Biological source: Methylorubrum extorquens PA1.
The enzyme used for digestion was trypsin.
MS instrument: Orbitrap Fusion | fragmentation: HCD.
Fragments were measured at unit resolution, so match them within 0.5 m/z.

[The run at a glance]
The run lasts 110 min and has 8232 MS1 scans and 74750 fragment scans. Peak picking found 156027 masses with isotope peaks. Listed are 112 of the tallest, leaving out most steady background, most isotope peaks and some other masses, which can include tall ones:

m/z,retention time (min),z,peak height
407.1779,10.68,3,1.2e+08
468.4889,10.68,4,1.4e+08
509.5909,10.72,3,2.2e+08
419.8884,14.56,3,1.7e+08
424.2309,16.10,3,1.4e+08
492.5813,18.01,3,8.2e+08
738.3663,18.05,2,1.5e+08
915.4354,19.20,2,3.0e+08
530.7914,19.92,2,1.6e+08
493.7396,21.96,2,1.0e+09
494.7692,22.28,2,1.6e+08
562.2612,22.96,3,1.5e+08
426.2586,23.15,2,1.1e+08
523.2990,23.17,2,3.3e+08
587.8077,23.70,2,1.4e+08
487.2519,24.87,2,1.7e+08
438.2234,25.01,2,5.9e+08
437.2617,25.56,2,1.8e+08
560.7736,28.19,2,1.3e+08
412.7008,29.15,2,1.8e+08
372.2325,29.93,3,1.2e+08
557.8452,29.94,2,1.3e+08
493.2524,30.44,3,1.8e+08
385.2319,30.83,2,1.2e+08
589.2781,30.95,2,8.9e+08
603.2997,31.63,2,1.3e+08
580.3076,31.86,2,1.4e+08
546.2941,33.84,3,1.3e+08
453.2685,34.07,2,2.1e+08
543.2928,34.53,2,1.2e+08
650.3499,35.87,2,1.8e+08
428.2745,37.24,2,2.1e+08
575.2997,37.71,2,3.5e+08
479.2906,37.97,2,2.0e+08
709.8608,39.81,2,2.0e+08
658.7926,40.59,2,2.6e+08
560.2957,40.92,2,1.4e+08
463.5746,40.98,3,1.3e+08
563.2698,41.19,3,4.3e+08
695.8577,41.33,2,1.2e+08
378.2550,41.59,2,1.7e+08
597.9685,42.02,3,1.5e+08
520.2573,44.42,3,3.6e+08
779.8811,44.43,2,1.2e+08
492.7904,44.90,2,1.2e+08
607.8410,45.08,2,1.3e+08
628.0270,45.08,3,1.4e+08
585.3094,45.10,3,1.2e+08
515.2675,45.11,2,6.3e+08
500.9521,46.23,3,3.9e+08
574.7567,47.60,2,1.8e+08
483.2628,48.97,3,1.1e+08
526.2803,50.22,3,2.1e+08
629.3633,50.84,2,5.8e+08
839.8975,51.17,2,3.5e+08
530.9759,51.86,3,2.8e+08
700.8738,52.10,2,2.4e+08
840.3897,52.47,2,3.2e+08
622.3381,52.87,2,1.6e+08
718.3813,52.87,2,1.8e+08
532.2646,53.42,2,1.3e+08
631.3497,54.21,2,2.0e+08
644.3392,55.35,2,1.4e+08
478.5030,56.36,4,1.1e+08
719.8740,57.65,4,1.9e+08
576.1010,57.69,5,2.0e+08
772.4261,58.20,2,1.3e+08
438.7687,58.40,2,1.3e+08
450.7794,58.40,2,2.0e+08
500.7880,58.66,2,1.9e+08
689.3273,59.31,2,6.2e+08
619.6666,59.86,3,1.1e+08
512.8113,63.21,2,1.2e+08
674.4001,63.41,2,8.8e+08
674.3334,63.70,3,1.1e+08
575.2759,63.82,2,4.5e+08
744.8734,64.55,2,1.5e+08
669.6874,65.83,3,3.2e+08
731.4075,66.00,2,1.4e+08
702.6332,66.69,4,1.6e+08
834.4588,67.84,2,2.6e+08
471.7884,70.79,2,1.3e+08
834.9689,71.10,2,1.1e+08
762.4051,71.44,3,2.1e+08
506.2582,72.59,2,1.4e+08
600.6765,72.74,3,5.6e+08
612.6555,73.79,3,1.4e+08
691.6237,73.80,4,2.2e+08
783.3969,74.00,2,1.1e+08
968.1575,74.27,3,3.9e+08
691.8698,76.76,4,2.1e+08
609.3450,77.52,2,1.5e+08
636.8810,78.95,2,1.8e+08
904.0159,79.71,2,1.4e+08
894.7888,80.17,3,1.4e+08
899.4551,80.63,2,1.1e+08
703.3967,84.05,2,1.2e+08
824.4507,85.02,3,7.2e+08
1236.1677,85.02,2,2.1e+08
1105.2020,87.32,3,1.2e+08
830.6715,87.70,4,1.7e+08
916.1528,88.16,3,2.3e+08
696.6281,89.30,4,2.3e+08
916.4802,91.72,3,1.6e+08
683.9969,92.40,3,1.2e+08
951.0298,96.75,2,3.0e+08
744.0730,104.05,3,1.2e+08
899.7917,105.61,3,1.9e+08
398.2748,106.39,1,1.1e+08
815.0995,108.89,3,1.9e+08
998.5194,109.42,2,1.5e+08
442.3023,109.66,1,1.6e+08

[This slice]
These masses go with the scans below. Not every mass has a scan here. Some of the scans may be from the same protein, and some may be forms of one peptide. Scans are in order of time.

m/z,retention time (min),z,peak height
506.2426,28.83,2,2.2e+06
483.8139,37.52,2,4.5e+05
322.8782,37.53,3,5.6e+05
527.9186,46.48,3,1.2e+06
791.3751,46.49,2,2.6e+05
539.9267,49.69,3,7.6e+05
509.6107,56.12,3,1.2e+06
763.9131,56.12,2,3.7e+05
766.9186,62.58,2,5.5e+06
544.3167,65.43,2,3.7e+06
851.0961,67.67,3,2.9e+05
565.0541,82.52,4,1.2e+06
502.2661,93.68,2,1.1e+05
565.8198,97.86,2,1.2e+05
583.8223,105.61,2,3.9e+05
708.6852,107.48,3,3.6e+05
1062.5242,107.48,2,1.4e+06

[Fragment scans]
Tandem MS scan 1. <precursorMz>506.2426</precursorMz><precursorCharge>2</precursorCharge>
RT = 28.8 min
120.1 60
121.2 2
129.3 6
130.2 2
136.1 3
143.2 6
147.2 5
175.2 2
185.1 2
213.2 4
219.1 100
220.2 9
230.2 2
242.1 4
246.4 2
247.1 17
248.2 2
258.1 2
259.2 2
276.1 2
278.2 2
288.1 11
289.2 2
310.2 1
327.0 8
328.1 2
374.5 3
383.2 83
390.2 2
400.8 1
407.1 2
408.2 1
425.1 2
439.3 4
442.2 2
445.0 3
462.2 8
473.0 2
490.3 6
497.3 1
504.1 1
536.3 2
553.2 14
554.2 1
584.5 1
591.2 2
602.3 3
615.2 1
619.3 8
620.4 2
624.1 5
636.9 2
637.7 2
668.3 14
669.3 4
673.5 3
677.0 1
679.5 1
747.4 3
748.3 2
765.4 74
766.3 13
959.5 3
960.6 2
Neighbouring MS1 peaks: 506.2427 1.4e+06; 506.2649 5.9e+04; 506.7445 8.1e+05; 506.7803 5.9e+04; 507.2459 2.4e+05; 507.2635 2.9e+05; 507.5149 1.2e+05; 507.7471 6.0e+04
Sequence: FVPDNYEK 99%
Fragment annotation: y1 (147.2); y3 (439.3); y4 (553.2); y5 (668.3); y6 (765.4); y6²⁺ (383.2); b2 (247.1); y1-H2O (129.3); y2-H2O (258.1); y4-NH3 (536.3); y6-H2O (747.4); a2 (219.1); imm. Y (136.1); y4 isotope (554.2); y5 isotope (669.3); y6 isotope (766.3)

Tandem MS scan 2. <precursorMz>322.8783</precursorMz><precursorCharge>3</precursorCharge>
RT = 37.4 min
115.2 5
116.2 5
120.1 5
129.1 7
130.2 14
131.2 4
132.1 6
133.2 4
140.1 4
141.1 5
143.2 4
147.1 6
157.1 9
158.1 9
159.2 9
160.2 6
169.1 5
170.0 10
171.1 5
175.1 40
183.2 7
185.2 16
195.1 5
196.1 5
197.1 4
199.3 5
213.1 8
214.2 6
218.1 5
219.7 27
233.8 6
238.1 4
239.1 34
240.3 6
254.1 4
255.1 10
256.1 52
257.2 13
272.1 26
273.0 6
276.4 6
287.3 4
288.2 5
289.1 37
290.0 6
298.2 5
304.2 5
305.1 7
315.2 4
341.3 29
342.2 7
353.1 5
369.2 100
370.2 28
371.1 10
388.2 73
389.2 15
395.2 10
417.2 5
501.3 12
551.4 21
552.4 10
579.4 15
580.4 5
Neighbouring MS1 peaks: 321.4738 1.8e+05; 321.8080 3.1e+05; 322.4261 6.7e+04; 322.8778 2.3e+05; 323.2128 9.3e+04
Sequence: VRLPLVNR 99%
Fragment annotation: y1 (175.1); y2 (289.1); y3 (388.2); y4 (501.3); b2 (256.1); b3 (369.2); b3²⁺ (185.2); b5 (579.4); y1-H2O (157.1); y2-NH3 (272.1); b2-H2O (238.1); b2-NH3 (239.1); a3 (341.3); y3 isotope (389.2); b5 isotope (580.4)

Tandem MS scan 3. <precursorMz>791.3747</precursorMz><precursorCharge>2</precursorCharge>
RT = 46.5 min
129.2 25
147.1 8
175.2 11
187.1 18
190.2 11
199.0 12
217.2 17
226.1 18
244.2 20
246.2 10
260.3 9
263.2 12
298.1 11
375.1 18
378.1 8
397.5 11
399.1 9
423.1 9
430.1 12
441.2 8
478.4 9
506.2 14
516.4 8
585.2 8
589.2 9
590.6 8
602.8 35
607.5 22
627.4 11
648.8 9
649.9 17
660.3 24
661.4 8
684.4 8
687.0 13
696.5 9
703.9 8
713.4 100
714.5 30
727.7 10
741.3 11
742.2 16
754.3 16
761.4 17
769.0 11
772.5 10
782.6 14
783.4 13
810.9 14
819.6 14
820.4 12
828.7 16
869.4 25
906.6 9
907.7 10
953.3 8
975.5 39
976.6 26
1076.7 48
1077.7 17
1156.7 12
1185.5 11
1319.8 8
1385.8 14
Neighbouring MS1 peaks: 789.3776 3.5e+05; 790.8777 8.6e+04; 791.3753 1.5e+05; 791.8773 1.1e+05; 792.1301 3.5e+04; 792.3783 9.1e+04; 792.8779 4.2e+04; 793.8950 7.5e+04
Sequence: MMDKTFDPAAVEAR 99%
Fragment annotation: y1 (175.2); y2 (246.2); y3 (375.1); y7 (713.4); y8 (828.7); y9 (975.5); y10 (1076.7); y11²⁺ (602.8); y12 (1319.8); b2 (263.2); b3 (378.1); b4 (506.2); b5 (607.5); b6 (754.3); b7 (869.4); b5-H2O (589.2); a4 (478.4); precursor-H2O²⁺ (782.6); y7 isotope (714.5); y9 isotope (976.6); y10 isotope (1077.7)

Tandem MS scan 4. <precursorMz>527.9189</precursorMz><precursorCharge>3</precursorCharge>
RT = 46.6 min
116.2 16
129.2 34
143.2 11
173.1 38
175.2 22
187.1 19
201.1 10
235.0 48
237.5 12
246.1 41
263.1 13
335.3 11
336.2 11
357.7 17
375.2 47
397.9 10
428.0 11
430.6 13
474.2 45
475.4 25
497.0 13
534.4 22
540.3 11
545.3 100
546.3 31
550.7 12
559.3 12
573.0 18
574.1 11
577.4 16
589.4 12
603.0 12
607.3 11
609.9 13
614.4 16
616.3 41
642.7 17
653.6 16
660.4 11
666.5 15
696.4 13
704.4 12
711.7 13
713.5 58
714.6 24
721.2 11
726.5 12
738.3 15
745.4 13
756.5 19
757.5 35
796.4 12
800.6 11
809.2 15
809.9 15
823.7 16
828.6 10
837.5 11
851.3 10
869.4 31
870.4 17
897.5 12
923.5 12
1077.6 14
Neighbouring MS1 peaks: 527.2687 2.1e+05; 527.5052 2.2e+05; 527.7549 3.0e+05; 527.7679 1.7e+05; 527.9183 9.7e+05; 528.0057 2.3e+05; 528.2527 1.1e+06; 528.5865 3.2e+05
Same neutral mass as scan 3, at another charge and at about the same time. The peaks in common include that scan's b2, b5, b7, y1, y2, y3, y7 and y11²⁺.
Sequence: MMDKTFDPAAVEAR 99%
Fragment annotation: y1 (175.2); y2 (246.1); y3 (375.2); y4 (474.2); y5 (545.3); y6 (616.3); y7 (713.5); y11²⁺ (603.0); b2 (263.1); b5 (607.3); b7 (869.4); b13²⁺ (704.4); a2 (235.0); y5 isotope (546.3); y7 isotope (714.6); b7 isotope (870.4)

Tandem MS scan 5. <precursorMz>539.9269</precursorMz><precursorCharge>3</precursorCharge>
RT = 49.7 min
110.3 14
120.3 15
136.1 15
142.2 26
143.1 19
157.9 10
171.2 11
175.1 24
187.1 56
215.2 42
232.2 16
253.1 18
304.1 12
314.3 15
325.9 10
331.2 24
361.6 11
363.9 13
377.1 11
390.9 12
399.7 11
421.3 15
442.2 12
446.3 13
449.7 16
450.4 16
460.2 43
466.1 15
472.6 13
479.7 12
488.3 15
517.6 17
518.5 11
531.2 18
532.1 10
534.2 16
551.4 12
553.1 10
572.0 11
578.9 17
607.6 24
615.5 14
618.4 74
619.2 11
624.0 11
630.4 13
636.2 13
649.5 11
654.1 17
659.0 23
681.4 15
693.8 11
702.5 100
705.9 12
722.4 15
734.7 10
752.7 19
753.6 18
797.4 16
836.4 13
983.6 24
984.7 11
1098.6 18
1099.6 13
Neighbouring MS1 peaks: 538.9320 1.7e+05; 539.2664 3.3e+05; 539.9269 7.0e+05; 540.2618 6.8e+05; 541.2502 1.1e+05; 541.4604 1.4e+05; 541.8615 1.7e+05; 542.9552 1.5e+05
Sequence: ITPAHDFNDFEVGR 99%
Fragment annotation: y1 (175.1); y2 (232.2); y3 (331.2); y4 (460.2); y6 (722.4); y7 (836.4); y8 (983.6); y9 (1098.6); y10²⁺ (618.4); y11²⁺ (654.1); y12²⁺ (702.5); b2 (215.2); a2 (187.1); precursor-H2O³⁺ (534.2); imm. H (110.3); imm. F (120.3); y8 isotope (984.7); y9 isotope (1099.6)

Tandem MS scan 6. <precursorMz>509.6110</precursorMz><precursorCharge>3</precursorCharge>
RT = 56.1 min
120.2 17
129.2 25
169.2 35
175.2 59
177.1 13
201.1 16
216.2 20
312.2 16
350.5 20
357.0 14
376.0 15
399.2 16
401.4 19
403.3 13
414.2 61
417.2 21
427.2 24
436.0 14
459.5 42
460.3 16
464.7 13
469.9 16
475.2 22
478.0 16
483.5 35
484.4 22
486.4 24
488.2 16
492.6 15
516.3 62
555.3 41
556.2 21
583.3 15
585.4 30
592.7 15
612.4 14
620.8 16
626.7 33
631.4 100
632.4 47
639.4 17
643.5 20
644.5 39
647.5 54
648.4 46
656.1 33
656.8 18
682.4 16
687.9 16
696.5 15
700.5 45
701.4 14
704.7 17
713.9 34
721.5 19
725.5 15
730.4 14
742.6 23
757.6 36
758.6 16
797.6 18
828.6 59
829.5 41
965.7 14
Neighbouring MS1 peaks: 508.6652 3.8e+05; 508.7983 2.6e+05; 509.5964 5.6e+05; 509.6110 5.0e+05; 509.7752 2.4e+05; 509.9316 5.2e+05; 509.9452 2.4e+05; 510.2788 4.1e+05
Sequence: SKGNVVDPVDLIDR 99%
Fragment annotation: y1 (175.2); y3 (403.3); y4 (516.3); y5 (631.4); y6 (730.4); y7²⁺ (414.2); b2 (216.2); b5 (486.4); b6 (585.4); b7 (700.5); b8 (797.6); b8²⁺ (399.2); b7-H2O (682.4); y5 isotope (632.4); b7 isotope (701.4)

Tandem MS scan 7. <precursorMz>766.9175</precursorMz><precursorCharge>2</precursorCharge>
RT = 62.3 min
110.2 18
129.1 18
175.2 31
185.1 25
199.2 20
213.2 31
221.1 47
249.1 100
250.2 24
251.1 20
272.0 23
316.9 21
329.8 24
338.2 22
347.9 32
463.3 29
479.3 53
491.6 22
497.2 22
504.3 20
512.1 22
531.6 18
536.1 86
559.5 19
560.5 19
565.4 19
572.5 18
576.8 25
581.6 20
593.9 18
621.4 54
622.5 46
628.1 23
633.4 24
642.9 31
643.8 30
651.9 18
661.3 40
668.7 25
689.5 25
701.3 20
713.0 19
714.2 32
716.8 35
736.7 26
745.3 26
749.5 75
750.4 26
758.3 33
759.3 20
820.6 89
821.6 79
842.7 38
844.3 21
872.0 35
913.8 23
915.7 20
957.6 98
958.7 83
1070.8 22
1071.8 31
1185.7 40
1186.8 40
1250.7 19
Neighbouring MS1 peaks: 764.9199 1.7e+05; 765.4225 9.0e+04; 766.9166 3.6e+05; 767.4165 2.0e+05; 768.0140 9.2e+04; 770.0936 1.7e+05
Sequence: TFVDLHAQGLIYR 99%
Fragment annotation: y1 (175.2); y2 (338.2); y5 (621.4); y6 (749.5); y7 (820.6); y8 (957.6); y8²⁺ (479.3); y9 (1070.8); y9²⁺ (536.1); y10 (1185.7); y11²⁺ (642.9); b2 (249.1); b4 (463.3); a2 (221.1); precursor-H2O²⁺ (758.3); imm. H (110.2); y6 isotope (750.4)

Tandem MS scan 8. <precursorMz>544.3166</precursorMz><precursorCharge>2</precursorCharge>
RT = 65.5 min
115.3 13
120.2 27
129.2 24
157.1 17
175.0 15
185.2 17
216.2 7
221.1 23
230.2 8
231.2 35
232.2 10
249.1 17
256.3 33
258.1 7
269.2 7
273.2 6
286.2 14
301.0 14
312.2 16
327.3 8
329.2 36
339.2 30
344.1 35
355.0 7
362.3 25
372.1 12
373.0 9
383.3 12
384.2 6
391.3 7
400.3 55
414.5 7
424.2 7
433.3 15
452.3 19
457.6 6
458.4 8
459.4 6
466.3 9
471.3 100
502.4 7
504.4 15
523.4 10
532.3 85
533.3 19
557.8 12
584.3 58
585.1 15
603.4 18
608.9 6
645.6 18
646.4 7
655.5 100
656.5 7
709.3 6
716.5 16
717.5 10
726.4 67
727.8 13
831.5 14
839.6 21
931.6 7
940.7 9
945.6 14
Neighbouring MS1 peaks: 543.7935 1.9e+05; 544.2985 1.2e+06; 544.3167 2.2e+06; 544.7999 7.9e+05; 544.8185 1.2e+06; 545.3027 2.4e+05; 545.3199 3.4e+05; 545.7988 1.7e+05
Sequence: FTLAALAAPGR 99%
Fragment annotation: y1 (175.0); y2 (232.2); y3 (329.2); y4 (400.3); y5 (471.3); y6 (584.3); y7 (655.5); y8 (726.4); y9 (839.6); b2 (249.1); b3 (362.3); b4 (433.3); b5 (504.4); y1-H2O (157.1); y3-NH3 (312.2); y4-NH3 (383.3); b2-H2O (231.2); a2 (221.1); y7 isotope (656.5)

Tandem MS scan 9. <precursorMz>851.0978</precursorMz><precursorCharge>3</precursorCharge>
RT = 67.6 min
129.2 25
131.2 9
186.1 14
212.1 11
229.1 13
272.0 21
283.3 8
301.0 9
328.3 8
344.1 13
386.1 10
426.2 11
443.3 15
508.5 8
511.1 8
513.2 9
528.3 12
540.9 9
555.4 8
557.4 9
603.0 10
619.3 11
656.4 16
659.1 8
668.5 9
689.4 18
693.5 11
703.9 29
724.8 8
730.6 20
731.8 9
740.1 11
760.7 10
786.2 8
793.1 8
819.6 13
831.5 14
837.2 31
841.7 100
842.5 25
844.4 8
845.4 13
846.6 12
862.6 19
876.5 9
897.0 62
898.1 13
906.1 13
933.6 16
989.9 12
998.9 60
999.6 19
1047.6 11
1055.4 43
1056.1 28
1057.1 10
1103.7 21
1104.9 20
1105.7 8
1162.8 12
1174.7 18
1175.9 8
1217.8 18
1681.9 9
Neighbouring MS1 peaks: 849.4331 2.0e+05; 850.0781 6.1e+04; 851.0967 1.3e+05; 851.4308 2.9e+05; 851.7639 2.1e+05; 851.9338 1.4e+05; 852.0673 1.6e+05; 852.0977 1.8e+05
Sequence: (+43.01)-GKDVLWQPGTDHAGIATQMVVER 50% / GK(+43.01)DVLWQPGTDHAGIATQMVVER 35%
Fragment annotation, assuming the first: y7 (862.6); y8 (933.6); y10 (1103.7); y11 (1174.7); y12²⁺ (656.4); y15²⁺ (793.1); y16 (1681.9); y16²⁺ (841.7); y18²⁺ (998.9); y19²⁺ (1055.4); y19³⁺ (703.9); b2 (229.1); b4 (443.3); b9²⁺ (513.2); b12²⁺ (689.4); b13²⁺ (724.8); y7-H2O (844.4); y11 isotope (1175.9)

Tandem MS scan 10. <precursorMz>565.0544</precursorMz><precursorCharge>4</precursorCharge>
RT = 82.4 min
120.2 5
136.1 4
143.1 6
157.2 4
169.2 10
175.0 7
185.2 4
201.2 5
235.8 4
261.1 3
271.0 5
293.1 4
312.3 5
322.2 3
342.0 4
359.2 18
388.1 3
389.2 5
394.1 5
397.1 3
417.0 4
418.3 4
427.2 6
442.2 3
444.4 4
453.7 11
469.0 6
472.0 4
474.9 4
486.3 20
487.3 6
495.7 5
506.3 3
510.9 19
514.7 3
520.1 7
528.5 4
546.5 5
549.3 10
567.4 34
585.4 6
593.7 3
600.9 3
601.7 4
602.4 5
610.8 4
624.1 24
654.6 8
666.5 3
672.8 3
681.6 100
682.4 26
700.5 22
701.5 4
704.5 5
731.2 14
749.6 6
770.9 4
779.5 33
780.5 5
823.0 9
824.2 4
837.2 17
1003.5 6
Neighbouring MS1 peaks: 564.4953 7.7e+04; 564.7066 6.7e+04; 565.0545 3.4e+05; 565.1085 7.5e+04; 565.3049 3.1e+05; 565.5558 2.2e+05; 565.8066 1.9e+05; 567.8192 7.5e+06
Compared with scan 6, this peptide measures about 730.38 Da heavier. The peaks in common include scan 6's b5 and b7. Moved by the same mass, divided by the ion's charge: that scan's y7²⁺ to 779.5 (y14²⁺ here).
Sequence: SKGNVVDPVDLIDRFGADALR 99%
Fragment annotation: y3 (359.2); y6 (602.4); y7 (749.6); y8²⁺ (453.7); y9²⁺ (510.9); y10²⁺ (567.4); y11²⁺ (624.1); y13²⁺ (731.2); y14²⁺ (779.5); y15²⁺ (837.2); b5 (486.3); b7 (700.5); b10²⁺ (506.3); y1-H2O (157.2); y12²⁺ or y19³⁺ (681.6); imm. F (120.2); b5 isotope (487.3); b7 isotope (701.5)

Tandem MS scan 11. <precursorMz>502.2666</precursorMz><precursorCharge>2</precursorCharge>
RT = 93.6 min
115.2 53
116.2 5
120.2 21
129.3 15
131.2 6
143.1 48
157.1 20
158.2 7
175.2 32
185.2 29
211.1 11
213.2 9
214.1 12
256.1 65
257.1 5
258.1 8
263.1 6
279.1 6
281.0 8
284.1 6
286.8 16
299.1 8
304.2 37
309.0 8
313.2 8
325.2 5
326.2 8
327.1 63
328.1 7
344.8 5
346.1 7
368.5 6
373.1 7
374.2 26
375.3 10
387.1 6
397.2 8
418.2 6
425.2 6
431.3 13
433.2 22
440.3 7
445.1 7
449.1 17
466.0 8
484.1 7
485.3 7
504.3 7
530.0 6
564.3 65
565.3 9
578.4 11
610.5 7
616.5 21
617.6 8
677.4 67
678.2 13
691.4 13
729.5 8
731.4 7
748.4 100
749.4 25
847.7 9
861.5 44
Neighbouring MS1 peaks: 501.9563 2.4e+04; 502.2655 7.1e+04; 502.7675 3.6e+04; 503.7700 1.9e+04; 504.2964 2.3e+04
Sequence: (+57.02)-VVALMEER 85%
Fragment annotation: y1 (175.2); y2 (304.2); y3 (433.2); y4 (564.3); y5 (677.4); y6 (748.4); b1 (157.1); b2 (256.1); b3 (327.1); b4 (440.3); y6-NH3 (731.4); a1 (129.3); y4 isotope (565.3); y5 isotope (678.2); y6 isotope (749.4)

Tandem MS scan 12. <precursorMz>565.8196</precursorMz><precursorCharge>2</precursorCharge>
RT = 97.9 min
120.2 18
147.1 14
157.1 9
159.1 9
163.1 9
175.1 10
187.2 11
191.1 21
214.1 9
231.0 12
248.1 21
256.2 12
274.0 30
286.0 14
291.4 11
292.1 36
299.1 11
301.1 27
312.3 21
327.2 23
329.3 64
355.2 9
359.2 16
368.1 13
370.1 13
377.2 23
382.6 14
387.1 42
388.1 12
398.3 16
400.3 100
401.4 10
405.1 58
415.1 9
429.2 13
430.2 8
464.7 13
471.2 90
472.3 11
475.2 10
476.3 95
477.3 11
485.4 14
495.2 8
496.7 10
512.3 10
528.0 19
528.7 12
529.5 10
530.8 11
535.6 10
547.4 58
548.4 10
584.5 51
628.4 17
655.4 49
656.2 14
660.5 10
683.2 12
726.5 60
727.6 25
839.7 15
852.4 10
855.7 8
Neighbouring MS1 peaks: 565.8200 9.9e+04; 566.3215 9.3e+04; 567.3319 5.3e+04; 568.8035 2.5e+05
Against scan 8, this peptide measures about 43.01 Da heavier. Shared peaks include that scan's y1, y3, y4, y5, y6, y7, y8 and y9. Moved by the same mass: that scan's b2 to 292.1, b3 to 405.1, b4 to 476.3, b5 to 547.4.
Sequence: (+43.01)-FTLAALAAPGR 90%
Fragment annotation: y1 (175.1); y3 (329.3); y4 (400.3); y5 (471.2); y6 (584.5); y7 (655.4); y8 (726.5); y9 (839.7); b1 (191.1); b2 (292.1); b3 (405.1); b4 (476.3); b5 (547.4); b6 (660.5); y1-H2O (157.1); a1 (163.1); imm. F (120.2); y4 isotope (401.4); y5 isotope (472.3); b4 isotope (477.3); b5 isotope (548.4); y7 isotope (656.2); y8 isotope (727.6)

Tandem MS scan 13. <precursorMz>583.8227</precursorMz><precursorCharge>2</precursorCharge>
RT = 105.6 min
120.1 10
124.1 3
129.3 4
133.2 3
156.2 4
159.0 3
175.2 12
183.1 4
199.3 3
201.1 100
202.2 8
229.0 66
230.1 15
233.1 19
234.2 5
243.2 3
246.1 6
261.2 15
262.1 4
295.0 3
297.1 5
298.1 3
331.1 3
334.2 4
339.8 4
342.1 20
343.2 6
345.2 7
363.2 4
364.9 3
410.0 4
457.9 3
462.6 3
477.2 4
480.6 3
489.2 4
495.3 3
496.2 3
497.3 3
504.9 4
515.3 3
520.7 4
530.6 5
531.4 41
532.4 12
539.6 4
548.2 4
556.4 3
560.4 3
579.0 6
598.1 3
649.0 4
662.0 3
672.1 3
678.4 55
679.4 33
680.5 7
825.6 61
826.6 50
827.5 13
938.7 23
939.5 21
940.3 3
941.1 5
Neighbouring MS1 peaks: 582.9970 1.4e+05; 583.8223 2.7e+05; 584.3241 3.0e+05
Sequence: DIIFFWVAR 99%
Fragment annotation: y1 (175.2); y2 (246.1); y3 (345.2); y4 (531.4); y5 (678.4); y6 (825.6); y7 (938.7); b2 (229.0); b3 (342.1); b4 (489.2); a2 (201.1); imm. F (120.1); imm. W (159.0); y4 isotope (532.4)

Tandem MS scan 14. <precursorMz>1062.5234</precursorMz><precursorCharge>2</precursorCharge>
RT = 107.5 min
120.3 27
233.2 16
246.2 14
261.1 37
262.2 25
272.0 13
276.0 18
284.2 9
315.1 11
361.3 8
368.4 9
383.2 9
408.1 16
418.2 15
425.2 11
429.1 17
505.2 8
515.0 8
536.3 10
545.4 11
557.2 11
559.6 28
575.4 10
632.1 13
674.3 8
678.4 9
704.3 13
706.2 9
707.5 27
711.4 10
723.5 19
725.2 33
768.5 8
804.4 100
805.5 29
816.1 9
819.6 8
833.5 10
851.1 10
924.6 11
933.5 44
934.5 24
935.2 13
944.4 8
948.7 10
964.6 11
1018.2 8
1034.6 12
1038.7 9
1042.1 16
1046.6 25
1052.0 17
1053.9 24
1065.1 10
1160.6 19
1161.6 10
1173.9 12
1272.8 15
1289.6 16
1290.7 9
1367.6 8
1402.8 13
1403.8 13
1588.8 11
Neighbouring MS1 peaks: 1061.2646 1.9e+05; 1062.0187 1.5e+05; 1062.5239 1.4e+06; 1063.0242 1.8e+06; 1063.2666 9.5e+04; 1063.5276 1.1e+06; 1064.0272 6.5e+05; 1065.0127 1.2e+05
Sequence: IFFQWLENIEPWC(+57.02)VSR 99%
Fragment annotation: y2 (262.2); y3 (361.3); y5 (707.5); y6 (804.4); y7 (933.5); y8 (1046.6); y9 (1160.6); y10 (1289.6); y11 (1402.8); y12 (1588.8); b2 (261.1); b4 (536.3); b7 (964.6); b5-H2O (704.3); a2 (233.2); y6 isotope (805.5); y7 isotope (934.5); y9 isotope (1161.6); y10 isotope (1290.7); y11 isotope (1403.8)

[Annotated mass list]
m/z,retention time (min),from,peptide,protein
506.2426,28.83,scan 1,FVPDNYEK,valS
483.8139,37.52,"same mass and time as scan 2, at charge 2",VRLPLVNR,valS
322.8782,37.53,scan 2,VRLPLVNR,valS
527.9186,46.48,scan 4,MMDKTFDPAAVEAR,valS
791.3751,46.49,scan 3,MMDKTFDPAAVEAR,valS
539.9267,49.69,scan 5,ITPAHDFNDFEVGR,valS
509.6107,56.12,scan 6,SKGNVVDPVDLIDR,valS
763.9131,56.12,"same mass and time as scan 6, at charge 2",SKGNVVDPVDLIDR,valS
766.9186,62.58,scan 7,TFVDLHAQGLIYR,valS
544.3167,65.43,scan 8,FTLAALAAPGR,valS
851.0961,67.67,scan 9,(+43.01)-GKDVLWQPGTDHAGIATQMVVER (site uncertain),valS
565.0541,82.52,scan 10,SKGNVVDPVDLIDRFGADALR,valS
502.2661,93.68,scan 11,(+57.02)-VVALMEER,valS
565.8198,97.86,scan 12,(+43.01)-FTLAALAAPGR,valS
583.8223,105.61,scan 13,DIIFFWVAR,valS
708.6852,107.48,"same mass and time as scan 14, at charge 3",IFFQWLENIEPWC(+57.02)VSR,valS
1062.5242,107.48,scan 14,IFFQWLENIEPWC(+57.02)VSR,valS

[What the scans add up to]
- Scans 1, 2, 3, 4, 5, 6, 7, 8, 9, 10, 11, 12, 13 and 14: 12 peptides of Valine--tRNA ligase (valS, A0AAX3WGP4, Methylorubrum extorquens). These scans cover residues 1-14, 73-95, 159-171, 252-259, 280-293, 342-349, 402-425, 510-518 and 552-583 of its 906 residues.